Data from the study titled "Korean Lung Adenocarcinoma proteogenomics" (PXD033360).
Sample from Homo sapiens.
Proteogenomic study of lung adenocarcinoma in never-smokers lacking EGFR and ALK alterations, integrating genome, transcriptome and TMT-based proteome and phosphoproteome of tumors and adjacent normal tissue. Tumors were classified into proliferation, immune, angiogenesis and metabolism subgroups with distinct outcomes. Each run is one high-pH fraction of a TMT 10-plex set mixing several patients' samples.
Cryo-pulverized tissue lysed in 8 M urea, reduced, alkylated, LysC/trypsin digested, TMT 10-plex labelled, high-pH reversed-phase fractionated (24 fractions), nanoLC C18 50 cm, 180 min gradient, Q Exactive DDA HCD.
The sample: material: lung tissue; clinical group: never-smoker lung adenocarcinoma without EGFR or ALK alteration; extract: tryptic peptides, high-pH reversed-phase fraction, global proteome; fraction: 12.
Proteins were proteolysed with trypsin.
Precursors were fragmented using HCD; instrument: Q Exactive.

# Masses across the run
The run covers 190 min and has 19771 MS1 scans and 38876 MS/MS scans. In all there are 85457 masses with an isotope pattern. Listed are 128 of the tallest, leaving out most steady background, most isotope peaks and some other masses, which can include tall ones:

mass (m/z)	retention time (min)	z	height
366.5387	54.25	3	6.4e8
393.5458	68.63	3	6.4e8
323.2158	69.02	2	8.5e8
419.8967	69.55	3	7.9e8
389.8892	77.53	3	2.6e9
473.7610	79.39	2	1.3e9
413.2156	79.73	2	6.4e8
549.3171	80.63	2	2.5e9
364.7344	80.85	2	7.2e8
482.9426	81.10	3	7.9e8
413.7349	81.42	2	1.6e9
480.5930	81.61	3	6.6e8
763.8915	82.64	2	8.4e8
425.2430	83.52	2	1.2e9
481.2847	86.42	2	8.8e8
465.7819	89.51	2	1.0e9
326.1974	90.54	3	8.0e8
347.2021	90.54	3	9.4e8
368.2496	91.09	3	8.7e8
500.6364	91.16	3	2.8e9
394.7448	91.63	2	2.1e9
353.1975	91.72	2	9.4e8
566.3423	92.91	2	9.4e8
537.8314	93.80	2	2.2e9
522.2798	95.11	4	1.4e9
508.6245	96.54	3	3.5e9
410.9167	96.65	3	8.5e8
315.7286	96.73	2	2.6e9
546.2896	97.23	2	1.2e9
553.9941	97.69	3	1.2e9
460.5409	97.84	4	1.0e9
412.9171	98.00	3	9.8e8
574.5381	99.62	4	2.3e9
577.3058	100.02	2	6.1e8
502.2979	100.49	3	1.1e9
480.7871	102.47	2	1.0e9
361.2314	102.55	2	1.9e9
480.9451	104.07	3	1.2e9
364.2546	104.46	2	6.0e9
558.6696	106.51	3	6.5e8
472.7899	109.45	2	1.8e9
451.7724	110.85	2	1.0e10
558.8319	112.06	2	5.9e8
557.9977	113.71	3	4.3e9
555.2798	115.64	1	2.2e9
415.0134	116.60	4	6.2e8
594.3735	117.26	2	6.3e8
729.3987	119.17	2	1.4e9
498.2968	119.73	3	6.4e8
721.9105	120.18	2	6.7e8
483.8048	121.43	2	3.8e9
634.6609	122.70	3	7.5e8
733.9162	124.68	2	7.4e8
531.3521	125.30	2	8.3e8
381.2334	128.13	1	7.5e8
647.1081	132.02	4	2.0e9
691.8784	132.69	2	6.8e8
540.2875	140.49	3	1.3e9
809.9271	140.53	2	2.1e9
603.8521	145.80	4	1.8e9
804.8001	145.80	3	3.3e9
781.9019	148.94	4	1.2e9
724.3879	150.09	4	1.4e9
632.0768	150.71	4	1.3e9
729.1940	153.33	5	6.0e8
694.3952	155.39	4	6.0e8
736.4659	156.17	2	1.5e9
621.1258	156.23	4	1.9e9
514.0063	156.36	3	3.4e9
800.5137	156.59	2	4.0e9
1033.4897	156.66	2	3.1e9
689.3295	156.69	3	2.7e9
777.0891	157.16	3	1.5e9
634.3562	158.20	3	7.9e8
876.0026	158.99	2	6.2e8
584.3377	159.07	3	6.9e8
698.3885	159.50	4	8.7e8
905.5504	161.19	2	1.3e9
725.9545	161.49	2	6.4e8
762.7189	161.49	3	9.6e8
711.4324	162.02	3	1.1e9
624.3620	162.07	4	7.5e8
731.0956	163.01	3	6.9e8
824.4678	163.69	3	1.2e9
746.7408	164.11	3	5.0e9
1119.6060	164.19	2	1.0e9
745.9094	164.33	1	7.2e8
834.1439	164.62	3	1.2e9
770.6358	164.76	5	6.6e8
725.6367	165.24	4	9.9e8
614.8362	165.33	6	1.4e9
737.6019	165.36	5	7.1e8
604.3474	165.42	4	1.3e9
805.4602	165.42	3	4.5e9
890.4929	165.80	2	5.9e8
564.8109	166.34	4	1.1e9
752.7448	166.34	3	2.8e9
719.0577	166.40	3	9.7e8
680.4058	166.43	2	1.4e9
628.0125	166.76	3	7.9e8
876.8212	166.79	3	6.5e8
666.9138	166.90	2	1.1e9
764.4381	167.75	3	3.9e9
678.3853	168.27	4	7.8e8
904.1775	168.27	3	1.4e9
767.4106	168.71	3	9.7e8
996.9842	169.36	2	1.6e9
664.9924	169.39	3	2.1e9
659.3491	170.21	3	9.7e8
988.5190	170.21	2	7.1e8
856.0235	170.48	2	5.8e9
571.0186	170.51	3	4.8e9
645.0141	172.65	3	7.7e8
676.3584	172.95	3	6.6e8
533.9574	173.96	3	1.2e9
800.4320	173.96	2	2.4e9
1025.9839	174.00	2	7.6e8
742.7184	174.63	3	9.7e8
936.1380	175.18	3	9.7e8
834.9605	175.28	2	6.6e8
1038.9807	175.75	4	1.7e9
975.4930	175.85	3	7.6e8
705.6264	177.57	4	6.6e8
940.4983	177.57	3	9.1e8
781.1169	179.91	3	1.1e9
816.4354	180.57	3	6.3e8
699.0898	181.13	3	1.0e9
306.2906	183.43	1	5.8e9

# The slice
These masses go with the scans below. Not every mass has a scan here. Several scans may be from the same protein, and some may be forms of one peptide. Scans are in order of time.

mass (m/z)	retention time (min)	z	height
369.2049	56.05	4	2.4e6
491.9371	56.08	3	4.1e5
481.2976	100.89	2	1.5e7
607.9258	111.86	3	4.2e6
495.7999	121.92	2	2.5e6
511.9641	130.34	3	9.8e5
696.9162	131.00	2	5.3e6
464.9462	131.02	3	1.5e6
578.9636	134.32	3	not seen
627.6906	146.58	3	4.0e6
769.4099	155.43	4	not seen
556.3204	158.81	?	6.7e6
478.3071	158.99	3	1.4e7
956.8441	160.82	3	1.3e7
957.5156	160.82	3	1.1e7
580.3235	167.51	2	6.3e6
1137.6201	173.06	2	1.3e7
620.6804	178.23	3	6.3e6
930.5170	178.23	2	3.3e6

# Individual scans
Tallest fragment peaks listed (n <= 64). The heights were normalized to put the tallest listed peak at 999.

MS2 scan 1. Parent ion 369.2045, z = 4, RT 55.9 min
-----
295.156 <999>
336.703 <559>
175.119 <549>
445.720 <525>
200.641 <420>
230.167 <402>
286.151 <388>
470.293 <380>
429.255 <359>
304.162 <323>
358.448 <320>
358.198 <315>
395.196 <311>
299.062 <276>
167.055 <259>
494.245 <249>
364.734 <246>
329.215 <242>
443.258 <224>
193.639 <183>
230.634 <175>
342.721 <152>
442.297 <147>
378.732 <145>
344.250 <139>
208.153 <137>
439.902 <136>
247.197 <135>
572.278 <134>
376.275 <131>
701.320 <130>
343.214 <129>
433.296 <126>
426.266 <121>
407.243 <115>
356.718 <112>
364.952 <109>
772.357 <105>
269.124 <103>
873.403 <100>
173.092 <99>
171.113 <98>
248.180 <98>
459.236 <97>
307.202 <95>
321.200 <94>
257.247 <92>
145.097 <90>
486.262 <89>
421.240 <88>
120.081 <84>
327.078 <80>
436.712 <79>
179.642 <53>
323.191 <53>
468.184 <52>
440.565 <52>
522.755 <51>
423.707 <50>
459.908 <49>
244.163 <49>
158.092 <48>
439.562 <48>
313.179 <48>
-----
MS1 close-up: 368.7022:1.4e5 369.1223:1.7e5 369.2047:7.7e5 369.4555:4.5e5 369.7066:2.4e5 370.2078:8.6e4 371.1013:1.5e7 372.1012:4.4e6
Marked peaks:
175.119,y1
304.162,y2
230.634,y3++
295.156,y4++
395.196,y6++
445.720,y7++
494.245,y8++
193.639,b1++
244.163,b2++
343.214,b4++
378.732,b5++
443.258,b6++
158.092,y1-NH3
286.151,y2-H2O
572.278,y4-NH3
701.320,y5-NH3
772.357,y6-NH3
873.403,y7-NH3
436.712,y7-H2O++
470.293,b2-NH3
364.952,precursor-NH3++++
145.097,int. TA-CO
173.092,int. TA
Ranked matches:
1. [+229.1629]-RTPTAEERER 0.99
From: Alpha-ketoglutarate-dependent dioxygenase FTO (FTO, Q9C0B1)

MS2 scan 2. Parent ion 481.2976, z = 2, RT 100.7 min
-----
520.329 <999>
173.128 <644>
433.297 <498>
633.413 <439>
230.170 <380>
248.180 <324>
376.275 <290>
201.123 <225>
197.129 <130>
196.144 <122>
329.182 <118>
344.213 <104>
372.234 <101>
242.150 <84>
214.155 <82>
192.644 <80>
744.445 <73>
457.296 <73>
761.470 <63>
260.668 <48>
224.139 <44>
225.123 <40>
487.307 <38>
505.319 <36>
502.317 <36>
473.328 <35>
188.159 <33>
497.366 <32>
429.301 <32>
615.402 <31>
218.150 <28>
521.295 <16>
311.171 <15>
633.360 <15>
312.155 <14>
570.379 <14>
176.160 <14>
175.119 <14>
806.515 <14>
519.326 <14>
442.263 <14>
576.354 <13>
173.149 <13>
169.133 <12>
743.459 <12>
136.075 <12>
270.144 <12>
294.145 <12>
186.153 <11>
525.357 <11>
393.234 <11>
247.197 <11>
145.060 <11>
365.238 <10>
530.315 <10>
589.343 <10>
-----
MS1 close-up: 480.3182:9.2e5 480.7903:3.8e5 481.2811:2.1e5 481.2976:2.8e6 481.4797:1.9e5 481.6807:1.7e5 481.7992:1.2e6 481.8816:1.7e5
Marked peaks:
376.275,y1
433.297,y2
520.329,y3
633.413,y4
761.470,y5
201.123,b2
329.182,b3
442.263,b4
502.317,y3-H2O
615.402,y4-H2O
743.459,y5-H2O
744.445,y5-NH3
372.234,y5-H2O++
311.171,b3-H2O
312.155,b3-NH3
173.128,a2
145.060,int. SG
214.155,int. LQ-CO
242.150,int. LQ
230.170,tag ion
Ranked matches:
1. SLQLSGK[+229.1629] 0.99
From: BOS complex subunit NOMO1 (NOMO1, Q15155) (or a close relative)

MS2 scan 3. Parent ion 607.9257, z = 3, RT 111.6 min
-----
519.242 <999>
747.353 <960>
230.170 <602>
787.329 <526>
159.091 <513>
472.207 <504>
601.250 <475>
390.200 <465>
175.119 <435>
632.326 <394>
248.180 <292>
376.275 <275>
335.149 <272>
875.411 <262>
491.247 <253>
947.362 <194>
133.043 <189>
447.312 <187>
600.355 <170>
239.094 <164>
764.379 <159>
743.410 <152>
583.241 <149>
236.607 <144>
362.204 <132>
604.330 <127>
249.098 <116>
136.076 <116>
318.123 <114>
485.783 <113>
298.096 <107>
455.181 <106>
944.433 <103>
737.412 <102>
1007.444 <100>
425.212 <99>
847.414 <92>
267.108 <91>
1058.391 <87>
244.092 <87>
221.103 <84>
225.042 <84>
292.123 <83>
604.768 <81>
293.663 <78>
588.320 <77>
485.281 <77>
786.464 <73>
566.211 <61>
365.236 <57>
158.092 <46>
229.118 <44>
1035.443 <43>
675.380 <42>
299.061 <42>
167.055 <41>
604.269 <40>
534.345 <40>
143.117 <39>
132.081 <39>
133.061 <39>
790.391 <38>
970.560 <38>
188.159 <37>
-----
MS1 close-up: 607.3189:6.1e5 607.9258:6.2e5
Marked peaks:
175.119,y1
335.149,y2
472.207,y3
236.607,y3++
601.250,y4
787.329,y5
947.362,y6
390.200,b1
519.242,b2
632.326,b3
747.353,b4
875.411,b5
1035.443,b6
158.092,y1-NH3
318.123,y2-NH3
455.181,y3-NH3
583.241,y4-H2O
292.123,y4-H2O++
1058.391,y7-NH3
362.204,a1
491.247,a2
604.330,a3
847.414,a5
1007.444,a6
229.118,int. LD
244.092,int. DQ
249.098,int. EH-H2O
267.108,int. EH
298.096,int. HC[+57.0215]
133.043,Imm-C(cam)
159.091,Imm-W
230.170,tag ion
Ranked matches:
1. [+229.1629]-C[+57.0215]ELDQC[+57.0215]WEHC[+57.0215]R 0.99
From: Prolow-density lipoprotein receptor-related protein 1 (LRP1, Q07954)

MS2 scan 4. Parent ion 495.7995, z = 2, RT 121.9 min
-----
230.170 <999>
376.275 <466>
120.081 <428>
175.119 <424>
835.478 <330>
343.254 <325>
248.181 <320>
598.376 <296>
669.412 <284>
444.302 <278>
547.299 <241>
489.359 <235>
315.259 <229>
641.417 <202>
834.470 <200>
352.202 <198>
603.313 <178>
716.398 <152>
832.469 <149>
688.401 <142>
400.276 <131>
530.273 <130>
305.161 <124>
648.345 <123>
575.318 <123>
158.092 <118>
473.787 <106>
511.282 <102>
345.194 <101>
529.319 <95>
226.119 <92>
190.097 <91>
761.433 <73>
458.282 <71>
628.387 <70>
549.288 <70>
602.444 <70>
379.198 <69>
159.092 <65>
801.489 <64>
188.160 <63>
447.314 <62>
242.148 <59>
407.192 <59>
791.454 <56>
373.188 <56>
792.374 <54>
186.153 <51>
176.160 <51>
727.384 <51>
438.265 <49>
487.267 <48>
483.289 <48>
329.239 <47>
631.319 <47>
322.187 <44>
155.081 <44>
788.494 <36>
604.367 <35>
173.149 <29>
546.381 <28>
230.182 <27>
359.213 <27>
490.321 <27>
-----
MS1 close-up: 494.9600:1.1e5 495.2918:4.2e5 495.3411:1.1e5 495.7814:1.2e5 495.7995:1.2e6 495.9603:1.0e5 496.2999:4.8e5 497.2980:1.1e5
Marked peaks:
175.119,y1
322.187,y2
547.299,y5
648.345,y6
343.254,b1
444.302,b2
598.376,b4
669.412,b5
158.092,y1-NH3
305.161,y2-NH3
530.273,y5-NH3
631.319,y6-NH3
315.259,a1
641.417,a5
226.119,int. PGA
373.188,int. PGAF
120.081,Imm-F
230.170,tag ion
Ranked matches:
1. [+229.1629]-ITPGAFR 0.95
From: Leucine-rich repeat-containing protein 15 (LRRC15, Q8TF66)

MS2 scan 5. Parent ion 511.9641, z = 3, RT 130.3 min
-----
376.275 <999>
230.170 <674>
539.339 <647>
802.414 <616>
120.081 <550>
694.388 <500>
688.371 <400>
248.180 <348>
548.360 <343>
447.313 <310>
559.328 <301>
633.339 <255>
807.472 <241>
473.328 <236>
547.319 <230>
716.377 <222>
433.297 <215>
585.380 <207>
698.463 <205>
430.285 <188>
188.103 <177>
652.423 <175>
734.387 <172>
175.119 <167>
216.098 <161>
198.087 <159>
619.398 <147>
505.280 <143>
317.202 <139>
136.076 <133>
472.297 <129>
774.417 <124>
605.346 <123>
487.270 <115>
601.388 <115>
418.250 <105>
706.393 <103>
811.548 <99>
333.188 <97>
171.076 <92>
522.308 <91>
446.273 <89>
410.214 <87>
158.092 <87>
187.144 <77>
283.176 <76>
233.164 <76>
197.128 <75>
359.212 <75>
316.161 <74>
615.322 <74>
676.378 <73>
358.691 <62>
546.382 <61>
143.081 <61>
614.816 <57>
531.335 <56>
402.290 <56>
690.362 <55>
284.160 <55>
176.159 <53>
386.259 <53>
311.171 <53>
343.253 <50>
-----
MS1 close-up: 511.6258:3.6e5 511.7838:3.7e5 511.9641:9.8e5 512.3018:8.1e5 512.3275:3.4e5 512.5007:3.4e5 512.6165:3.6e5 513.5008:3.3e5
Marked peaks:
376.275,y1
447.313,y2
548.360,y3
619.398,y4
317.202,b1
430.285,b2
559.328,b3
688.371,b4
802.414,b5
601.388,y4-H2O
402.290,a2
531.335,a3
774.417,a5
230.170,tag ion
Ranked matches:
1. [+229.1629]-SLEENLATAK[+229.1629] 0.90
From: Leucine zipper transcription factor-like protein 1 (LZTFL1, Q9NQ48)

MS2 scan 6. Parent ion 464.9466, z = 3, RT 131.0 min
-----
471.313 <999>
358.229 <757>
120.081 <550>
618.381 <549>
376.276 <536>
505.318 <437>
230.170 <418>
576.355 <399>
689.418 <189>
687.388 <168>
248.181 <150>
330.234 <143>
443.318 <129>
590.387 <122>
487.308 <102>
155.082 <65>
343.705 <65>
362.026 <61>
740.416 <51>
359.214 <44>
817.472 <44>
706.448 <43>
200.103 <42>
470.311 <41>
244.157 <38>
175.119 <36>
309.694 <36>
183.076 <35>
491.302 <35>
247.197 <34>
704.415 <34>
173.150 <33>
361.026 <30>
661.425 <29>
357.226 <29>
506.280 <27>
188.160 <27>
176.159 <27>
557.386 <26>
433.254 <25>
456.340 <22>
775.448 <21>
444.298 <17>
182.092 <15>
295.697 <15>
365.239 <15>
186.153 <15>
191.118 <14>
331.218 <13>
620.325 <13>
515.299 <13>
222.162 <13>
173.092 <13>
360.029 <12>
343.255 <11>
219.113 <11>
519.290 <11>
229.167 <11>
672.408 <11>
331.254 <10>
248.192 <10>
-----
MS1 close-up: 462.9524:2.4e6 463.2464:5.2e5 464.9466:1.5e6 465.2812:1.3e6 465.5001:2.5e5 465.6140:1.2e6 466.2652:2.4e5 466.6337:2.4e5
Marked peaks:
376.276,y1
505.318,y2
576.355,y3
704.415,y4
775.448,y5
358.229,b1
471.313,b2
618.381,b3
689.418,b4
817.472,b5
487.308,y2-H2O
244.157,y2-H2O++
687.388,y4-NH3
343.705,y4-H2O++
330.234,a1
443.318,a2
590.387,a3
661.425,a4
191.118,int. FA-CO
200.103,int. AQ
219.113,int. FA
120.081,Imm-F
230.170,tag ion
Ranked matches:
1. [+229.1629]-QLFAQAEK[+229.1629] 0.99
From: Leucine zipper transcription factor-like protein 1 (LZTFL1, Q9NQ48)

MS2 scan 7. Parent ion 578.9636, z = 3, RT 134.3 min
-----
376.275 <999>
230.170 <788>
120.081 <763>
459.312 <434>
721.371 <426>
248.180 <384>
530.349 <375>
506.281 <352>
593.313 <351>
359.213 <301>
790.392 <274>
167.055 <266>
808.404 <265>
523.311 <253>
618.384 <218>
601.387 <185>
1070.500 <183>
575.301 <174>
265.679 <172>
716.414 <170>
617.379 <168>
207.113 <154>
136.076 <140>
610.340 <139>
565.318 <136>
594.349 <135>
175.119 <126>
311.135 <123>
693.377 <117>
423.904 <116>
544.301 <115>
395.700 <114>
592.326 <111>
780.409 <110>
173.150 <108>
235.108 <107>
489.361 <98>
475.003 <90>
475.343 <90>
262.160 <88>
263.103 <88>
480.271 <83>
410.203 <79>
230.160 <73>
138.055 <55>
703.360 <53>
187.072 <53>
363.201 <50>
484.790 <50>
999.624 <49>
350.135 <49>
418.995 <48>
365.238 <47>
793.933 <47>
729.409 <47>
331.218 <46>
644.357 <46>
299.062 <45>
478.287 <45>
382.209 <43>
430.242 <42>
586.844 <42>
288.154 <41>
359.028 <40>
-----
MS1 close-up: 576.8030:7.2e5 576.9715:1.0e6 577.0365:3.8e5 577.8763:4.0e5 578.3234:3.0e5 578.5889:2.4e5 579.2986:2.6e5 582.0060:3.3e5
Marked peaks:
376.275,y1
523.311,y2
262.160,y2++
594.349,y3
780.409,y5
359.213,b1
506.281,b2
593.313,b3
721.371,b4
808.404,b5
1070.500,b7
459.312,y2-CH4SO
230.160,y2-CH4SO++
530.349,y3-CH4SO
601.387,y4-CH4SO
716.414,y5-CH4SO
575.301,b3-H2O
703.360,b4-H2O
790.392,b5-H2O
331.218,a1
478.287,a2
565.318,a3
693.377,a4
187.072,int. DA
207.113,int. FS-CO
235.108,int. FS
263.103,int. FD
350.135,int. SFD
120.081,Imm-F
230.170,tag ion
Ranked matches:
1. [+229.1629]-EFSQSFDAAM[+15.9949]K[+229.1629] 0.99
From: Ubiquitin carboxyl-terminal hydrolase isozyme L5 (UCHL5, Q9Y5K5)

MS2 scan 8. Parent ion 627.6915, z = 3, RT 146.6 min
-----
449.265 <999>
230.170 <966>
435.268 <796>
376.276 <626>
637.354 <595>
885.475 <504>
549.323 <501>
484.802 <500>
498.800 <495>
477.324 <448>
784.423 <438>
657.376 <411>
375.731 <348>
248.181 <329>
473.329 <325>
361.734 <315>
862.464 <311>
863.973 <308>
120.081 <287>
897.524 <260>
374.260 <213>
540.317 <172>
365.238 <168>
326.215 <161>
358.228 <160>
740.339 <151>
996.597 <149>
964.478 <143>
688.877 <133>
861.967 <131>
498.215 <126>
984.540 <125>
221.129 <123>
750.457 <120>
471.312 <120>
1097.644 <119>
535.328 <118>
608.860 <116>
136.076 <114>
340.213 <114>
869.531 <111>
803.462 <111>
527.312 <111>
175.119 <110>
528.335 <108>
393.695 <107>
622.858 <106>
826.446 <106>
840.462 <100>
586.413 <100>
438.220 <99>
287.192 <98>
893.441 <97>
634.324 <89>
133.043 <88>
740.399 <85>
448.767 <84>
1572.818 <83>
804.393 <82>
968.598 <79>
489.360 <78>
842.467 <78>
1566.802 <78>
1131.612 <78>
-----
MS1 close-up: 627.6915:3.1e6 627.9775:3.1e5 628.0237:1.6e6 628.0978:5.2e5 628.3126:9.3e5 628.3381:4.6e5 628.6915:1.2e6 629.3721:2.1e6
Marked peaks: nothing assigned
Ranked matches: unknown

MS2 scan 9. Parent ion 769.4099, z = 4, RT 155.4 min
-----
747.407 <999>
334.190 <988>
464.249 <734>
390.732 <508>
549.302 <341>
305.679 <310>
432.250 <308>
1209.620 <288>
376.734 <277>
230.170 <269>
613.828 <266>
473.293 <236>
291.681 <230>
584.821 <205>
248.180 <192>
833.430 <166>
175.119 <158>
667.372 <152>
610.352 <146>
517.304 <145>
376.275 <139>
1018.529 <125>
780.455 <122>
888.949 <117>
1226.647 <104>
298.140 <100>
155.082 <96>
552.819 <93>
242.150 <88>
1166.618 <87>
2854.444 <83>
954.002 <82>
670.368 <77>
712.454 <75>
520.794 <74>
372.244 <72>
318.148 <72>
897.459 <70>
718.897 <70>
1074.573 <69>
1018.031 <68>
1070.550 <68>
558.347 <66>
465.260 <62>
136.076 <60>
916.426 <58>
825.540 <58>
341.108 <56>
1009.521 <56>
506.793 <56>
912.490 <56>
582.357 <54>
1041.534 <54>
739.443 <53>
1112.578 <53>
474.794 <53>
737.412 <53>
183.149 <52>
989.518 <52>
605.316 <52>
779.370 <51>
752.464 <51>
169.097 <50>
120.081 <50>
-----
Marked peaks:
175.119,y1
558.347,y4
465.260,y7++
1226.647,y10
613.828,y10++
670.368,y11++
718.897,y12++
747.407,y13++
833.430,y15++
897.459,y16++
954.002,y17++
989.518,y18++
1018.031,y19++
1074.573,y20++
372.244,b2
473.293,b3
610.352,b4
305.679,b4++
667.372,b5
334.190,b5++
780.455,b6
390.732,b6++
464.249,b7++
520.794,b8++
549.302,b9++
584.821,b10++
912.490,y7-NH3
1041.534,y8-NH3
1112.578,y9-NH3
1209.620,y10-NH3
605.316,y10-NH3++
888.949,y16-NH3++
1009.521,y19-NH3++
582.357,a4
752.464,a6
155.082,int. GP
169.097,int. PA
242.150,int. LQ
298.140,int. PAE
318.148,int. GLM[+15.9949]
230.170,tag ion
1018.529,y19++ 13C
Ranked matches:
1. [+229.1629]-AATHGLM[+15.9949]LGALQGDGPLPAELEELRNR 0.99
From: RUS family member 1 (RUSF1, Q96GQ5)

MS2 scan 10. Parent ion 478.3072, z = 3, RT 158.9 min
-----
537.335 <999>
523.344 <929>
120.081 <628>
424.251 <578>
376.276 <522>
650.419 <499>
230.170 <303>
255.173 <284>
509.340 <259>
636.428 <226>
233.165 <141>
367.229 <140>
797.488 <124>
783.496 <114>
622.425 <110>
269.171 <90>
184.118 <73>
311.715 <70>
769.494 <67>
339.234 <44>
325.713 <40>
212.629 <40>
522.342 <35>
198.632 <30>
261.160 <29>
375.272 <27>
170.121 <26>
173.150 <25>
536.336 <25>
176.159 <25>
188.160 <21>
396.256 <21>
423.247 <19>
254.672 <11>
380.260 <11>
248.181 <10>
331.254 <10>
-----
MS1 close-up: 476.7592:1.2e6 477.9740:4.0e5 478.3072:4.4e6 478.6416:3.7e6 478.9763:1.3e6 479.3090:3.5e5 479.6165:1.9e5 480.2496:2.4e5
Marked peaks:
376.276,y1
523.344,y2
636.428,y3
783.496,y4
367.229,b1
184.118,b1++
424.251,b2
212.629,b2++
537.335,b3
269.171,b3++
650.419,b4
325.713,b4++
797.488,b5
339.234,a1
396.256,a2
509.340,a3
622.425,a4
769.494,a5
233.165,int. IF-CO
261.160,int. IF
120.081,Imm-F
230.170,tag ion
Ranked matches:
1. [+229.1629]-HGLIFLFK[+229.1629] 0.99
From: Ubiquitin carboxyl-terminal hydrolase isozyme L5 (UCHL5, Q9Y5K5)

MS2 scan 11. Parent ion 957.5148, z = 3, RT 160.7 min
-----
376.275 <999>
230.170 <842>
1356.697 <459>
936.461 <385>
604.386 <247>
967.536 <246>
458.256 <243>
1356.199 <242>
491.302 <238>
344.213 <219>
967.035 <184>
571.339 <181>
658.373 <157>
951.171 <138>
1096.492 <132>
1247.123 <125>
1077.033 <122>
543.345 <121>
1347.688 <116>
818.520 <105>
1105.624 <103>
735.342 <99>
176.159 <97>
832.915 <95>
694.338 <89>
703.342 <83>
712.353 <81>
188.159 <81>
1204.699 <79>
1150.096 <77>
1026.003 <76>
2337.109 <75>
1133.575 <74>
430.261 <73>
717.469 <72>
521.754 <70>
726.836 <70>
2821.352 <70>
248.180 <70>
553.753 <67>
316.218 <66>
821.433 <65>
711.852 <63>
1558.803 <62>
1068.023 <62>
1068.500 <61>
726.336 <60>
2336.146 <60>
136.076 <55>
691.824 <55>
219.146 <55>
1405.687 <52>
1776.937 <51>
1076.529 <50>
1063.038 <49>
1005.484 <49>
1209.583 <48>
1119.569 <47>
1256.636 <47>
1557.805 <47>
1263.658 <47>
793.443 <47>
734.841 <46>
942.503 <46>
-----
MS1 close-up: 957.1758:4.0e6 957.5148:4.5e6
Marked peaks:
376.275,y1
491.302,y2
604.386,y3
717.469,y4
818.520,y5
1105.624,y8
1204.699,y9
967.035,y15++
344.213,b1
458.256,b2
571.339,b3
658.373,b4
821.433,b5
936.461,b6
1096.492,b7
1209.583,b8
711.852,b10++
832.915,b12++
1026.003,b16++
1076.529,b17++
1247.123,b20++
703.342,b10-NH3++
1068.023,b17-NH3++
316.218,a1
430.261,a2
543.345,a3
793.443,a5
1068.500,a7
951.171,precursor-NH3+++
136.076,Imm-Y
230.170,tag ion
712.353,b10++ 13C
967.536,y15++ 13C
1077.033,b17++ 13C
Ranked matches:
1. [+229.1629]-NNLSYDC[+57.0215]IGRLEVGTETIIDK[+229.1629] with an M+2 precursor 0.99
From: Hydroxymethylglutaryl-CoA synthase, cytoplasmic (HMGCS1, Q01581)

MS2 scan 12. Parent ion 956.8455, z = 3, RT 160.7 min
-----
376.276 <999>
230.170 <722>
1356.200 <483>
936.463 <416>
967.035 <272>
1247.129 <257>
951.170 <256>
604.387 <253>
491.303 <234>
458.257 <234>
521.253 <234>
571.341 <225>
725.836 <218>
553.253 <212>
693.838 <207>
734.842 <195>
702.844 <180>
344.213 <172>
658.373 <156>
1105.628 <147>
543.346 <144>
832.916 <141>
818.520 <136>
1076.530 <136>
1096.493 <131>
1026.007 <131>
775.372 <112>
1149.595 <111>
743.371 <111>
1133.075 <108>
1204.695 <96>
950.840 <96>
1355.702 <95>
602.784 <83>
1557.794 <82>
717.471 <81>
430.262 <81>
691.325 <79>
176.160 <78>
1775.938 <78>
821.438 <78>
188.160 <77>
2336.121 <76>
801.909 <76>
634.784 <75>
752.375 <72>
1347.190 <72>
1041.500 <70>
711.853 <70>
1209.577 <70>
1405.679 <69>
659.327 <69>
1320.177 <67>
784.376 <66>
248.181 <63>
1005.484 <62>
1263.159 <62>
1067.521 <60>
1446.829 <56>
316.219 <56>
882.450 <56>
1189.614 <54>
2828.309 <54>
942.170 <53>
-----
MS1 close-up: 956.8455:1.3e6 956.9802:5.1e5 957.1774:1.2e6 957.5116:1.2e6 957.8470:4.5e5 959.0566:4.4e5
Marked peaks:
376.276,y1
491.303,y2
604.387,y3
717.471,y4
818.520,y5
1105.628,y8
1204.695,y9
1446.829,y11
967.035,y15++
1149.595,y18++
1263.159,y20++
344.213,b1
458.257,b2
571.341,b3
658.373,b4
821.438,b5
936.463,b6
1096.493,b7
1209.577,b8
711.853,b10++
832.916,b12++
882.450,b13++
1026.007,b16++
1076.530,b17++
1133.075,b18++
1189.614,b19++
1247.129,b20++
1405.679,b10-NH3
702.844,b10-H2O++
1067.521,b17-H2O++
316.219,a1
430.262,a2
543.346,a3
950.840,precursor-H2O+++
951.170,precursor-NH3+++
230.170,tag ion
Ranked matches:
1. [+229.1629]-NNLSYDC[+57.0215]IGRLEVGTETIIDK[+229.1629] 0.99
From: Hydroxymethylglutaryl-CoA synthase, cytoplasmic (HMGCS1, Q01581)

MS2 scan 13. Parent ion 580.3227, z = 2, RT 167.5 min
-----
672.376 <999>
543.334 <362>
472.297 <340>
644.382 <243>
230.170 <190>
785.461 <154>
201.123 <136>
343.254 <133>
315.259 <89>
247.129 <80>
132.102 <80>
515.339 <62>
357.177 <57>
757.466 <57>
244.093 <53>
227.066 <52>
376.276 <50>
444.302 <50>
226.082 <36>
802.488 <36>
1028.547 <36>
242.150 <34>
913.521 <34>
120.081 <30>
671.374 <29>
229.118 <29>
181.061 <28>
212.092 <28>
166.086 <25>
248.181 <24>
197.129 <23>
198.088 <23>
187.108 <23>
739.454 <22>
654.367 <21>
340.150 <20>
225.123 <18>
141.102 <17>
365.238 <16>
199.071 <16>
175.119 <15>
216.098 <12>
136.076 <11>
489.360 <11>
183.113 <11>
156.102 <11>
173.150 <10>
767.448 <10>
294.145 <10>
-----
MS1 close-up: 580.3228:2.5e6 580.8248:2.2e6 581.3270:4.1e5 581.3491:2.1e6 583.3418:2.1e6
Marked peaks:
132.102,y1
247.129,y2
343.254,b1
472.297,b2
543.334,b3
672.376,b4
785.461,b5
913.521,b6
1028.547,b7
229.118,y2-H2O
357.177,y3-H2O
654.367,b4-H2O
767.448,b5-H2O
315.259,a1
444.302,a2
515.339,a3
644.382,a4
757.466,a5
216.098,int. QD-CO
242.150,int. LQ
244.093,int. QD
230.170,tag ion
Ranked matches:
1. [+229.1629]-IEAELQDI 0.65
2. [+229.1629]-LEAELQDI 0.30
From: 14-3-3 protein beta/alpha (YWHAB, P31946) (or a close relative)

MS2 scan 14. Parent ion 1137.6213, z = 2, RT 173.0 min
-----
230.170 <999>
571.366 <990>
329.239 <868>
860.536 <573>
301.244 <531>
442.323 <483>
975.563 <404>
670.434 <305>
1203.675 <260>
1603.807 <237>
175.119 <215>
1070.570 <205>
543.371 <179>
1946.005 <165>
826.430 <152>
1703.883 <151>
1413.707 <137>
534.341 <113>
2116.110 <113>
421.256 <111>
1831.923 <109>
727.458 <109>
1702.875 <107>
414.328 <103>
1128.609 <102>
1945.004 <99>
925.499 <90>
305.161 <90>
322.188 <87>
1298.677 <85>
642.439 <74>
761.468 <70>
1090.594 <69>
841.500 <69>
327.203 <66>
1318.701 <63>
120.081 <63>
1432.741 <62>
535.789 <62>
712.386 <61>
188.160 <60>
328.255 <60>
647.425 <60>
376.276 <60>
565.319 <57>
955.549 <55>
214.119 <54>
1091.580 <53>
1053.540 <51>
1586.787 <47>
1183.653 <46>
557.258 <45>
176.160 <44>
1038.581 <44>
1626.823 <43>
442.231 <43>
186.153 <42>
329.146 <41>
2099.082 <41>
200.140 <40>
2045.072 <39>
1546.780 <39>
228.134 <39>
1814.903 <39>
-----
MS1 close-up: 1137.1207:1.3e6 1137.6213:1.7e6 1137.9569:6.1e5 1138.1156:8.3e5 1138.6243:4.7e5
Marked peaks:
175.119,y1
322.188,y2
421.256,y3
534.341,y4
647.425,y5
761.468,y6
860.536,y7
975.563,y8
1090.594,y9
1203.675,y10
1318.701,y11
1432.741,y12
1546.780,y13
1603.807,y14
1702.875,y15
1831.923,y16
1945.004,y17
329.239,b1
442.323,b2
571.366,b3
670.434,b4
727.458,b5
841.500,b6
955.549,b7
1070.570,b8
1183.653,b9
1298.677,b10
1413.707,b11
1626.823,b13
305.161,y2-NH3
1586.787,y14-NH3
1814.903,y16-NH3
1053.540,b8-NH3
301.244,a1
414.328,a2
543.371,a3
642.439,a4
1128.609,precursor-NH3++
200.140,int. NI-CO
214.119,int. VN
228.134,int. NI
327.203,int. VNI
329.146,int. DVN
442.231,int. DVNI
120.081,Imm-F
230.170,tag ion
1703.883,y15 13C
1946.005,y17 13C
Ranked matches:
1. [+229.1629]-VIEVGNNDIDDVNIIVFR with an M+1 precursor 0.99
From: BOS complex subunit NOMO1 (NOMO1, Q15155) (or a close relative)

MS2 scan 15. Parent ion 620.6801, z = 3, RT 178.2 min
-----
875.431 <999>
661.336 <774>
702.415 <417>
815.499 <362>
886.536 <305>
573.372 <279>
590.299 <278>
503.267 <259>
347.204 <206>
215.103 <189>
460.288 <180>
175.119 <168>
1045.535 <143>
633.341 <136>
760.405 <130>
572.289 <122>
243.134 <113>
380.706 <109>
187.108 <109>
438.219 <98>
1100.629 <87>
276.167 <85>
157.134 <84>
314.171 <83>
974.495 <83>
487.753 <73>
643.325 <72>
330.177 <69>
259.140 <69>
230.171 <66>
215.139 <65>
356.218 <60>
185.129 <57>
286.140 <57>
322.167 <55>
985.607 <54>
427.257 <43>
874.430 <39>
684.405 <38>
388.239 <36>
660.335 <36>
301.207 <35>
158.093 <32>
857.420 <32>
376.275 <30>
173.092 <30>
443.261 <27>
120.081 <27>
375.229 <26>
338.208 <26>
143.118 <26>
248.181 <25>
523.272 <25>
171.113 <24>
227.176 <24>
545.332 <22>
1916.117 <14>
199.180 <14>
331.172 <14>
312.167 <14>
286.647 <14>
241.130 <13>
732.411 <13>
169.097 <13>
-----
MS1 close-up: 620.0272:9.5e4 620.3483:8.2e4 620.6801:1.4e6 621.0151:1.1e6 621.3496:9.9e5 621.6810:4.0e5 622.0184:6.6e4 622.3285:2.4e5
Marked peaks:
175.119,y1
276.167,y2
347.204,y3
460.288,y4
573.372,y5
702.415,y6
815.499,y7
886.536,y8
985.607,y9
1100.629,y10
301.207,b1
388.239,b2
503.267,b3
590.299,b4
661.336,b5
760.405,b6
875.431,b7
974.495,b8
1045.535,b9
158.093,y1-NH3
259.140,y2-NH3
330.177,y3-NH3
443.261,y4-NH3
684.405,y6-H2O
572.289,b4-H2O
643.325,b5-H2O
857.420,b7-H2O
633.341,a5
732.411,a6
143.118,int. AV-CO
157.134,int. AI-CO
171.113,int. AV
173.092,int. AT
185.129,int. AI
187.108,int. VD-CO
199.180,int. IL-CO
215.103,int. VD
215.139,int. IE-CO
227.176,int. IL
243.134,int. IE
286.140,int. AVD
314.171,int. VDV
338.208,int. IEI-H2O
356.218,int. IEI
427.257,int. AIEI
230.171,tag ion
Ranked matches:
1. [+229.1629]-ASDSAVDVAIEILATR 0.99
From: Annexin A9 (ANXA9, O76027)

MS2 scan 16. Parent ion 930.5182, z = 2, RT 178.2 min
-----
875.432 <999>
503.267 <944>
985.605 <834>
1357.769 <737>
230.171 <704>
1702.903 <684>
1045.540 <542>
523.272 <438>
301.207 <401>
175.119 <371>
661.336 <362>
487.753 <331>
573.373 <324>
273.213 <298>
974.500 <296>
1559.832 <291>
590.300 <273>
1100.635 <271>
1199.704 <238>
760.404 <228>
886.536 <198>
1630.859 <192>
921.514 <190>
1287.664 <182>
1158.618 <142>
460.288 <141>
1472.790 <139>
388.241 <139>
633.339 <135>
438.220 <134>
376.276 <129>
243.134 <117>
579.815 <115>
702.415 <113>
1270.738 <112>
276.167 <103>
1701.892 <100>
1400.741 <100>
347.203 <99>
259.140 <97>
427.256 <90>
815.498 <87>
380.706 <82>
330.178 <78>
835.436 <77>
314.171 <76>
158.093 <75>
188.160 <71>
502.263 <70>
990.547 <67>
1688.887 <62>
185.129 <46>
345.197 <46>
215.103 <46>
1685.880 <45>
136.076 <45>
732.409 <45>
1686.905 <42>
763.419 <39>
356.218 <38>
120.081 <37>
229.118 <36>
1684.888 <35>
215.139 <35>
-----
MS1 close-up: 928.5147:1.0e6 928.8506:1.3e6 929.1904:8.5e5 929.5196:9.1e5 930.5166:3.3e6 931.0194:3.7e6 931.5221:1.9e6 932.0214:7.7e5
The same neutral mass as scan 15, at another charge and at about the same time. Recurring here: that scan's y3, y4, y5, y6, y7, y8, y9 and y10.
Marked peaks:
175.119,y1
276.167,y2
347.203,y3
460.288,y4
573.373,y5
702.415,y6
815.498,y7
886.536,y8
985.605,y9
1100.635,y10
1199.704,y11
1270.738,y12
1357.769,y13
1472.790,y14
1559.832,y15
301.207,b1
388.241,b2
503.267,b3
590.300,b4
661.336,b5
760.404,b6
875.432,b7
974.500,b8
1045.540,b9
1158.618,b10
1287.664,b11
1400.741,b12
158.093,y1-NH3
259.140,y2-NH3
330.178,y3-NH3
273.213,a1
633.339,a5
732.409,a6
921.514,precursor-H2O++
185.129,int. AI
215.103,int. VD
215.139,int. IE-CO
243.134,int. IE
314.171,int. VDV
356.218,int. IEI
427.256,int. AIEI
230.171,tag ion
Ranked matches:
1. [+229.1629]-ASDSAVDVAIEILATR 0.99
From: Annexin A9 (ANXA9, O76027)

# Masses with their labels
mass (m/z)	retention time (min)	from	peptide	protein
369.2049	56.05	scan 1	[+229.1629]-RTPTAEERER	FTO
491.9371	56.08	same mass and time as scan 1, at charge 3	[+229.1629]-RTPTAEERER	FTO
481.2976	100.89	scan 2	SLQLSGK[+229.1629]	NOMO1 (or a close relative)
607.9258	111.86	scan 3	[+229.1629]-C[+57.0215]ELDQC[+57.0215]WEHC[+57.0215]R	LRP1
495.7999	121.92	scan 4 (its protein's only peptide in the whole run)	[+229.1629]-ITPGAFR	LRRC15 (rests on one peptide)
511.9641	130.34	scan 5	[+229.1629]-SLEENLATAK[+229.1629]	LZTFL1
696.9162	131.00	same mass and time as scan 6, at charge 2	[+229.1629]-QLFAQAEK[+229.1629]	LZTFL1
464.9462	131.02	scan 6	[+229.1629]-QLFAQAEK[+229.1629]	LZTFL1
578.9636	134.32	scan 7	[+229.1629]-EFSQSFDAAM[+15.9949]K[+229.1629]	UCHL5
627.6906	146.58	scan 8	no label	-
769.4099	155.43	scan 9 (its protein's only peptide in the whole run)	[+229.1629]-AATHGLM[+15.9949]LGALQGDGPLPAELEELRNR	RUSF1 (rests on one peptide)
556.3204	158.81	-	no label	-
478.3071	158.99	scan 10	[+229.1629]-HGLIFLFK[+229.1629]	UCHL5
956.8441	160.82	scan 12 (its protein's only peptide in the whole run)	[+229.1629]-NNLSYDC[+57.0215]IGRLEVGTETIIDK[+229.1629]	HMGCS1 (rests on one peptide)
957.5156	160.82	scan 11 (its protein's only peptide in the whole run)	[+229.1629]-NNLSYDC[+57.0215]IGRLEVGTETIIDK[+229.1629] with an M+2 precursor	HMGCS1 (rests on one peptide)
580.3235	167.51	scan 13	[+229.1629]-IEAELQDI (I or L uncertain)	YWHAB (or a close relative)
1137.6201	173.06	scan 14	[+229.1629]-VIEVGNNDIDDVNIIVFR with an M+1 precursor	NOMO1 (or a close relative)
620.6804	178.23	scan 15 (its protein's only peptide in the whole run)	[+229.1629]-ASDSAVDVAIEILATR	ANXA9 (rests on one peptide)
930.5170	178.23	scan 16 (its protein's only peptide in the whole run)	[+229.1629]-ASDSAVDVAIEILATR	ANXA9 (rests on one peptide)

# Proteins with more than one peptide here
- Scans 2 and 14: 2 peptides of BOS complex subunit NOMO1 (NOMO1, Q15155). These scans cover residues 533-539 and 1035-1052 of its 1222 residues. Each could also come from a close relative.
- Scans 5 and 6: 2 peptides of Leucine zipper transcription factor-like protein 1 (LZTFL1, Q9NQ48). These scans cover residues 86-93 and 235-244 of its 299 residues.
- Scans 7 and 10: 2 peptides of Ubiquitin carboxyl-terminal hydrolase isozyme L5 (UCHL5, Q9Y5K5). These scans cover residues 50-57 and 116-126 of its 329 residues.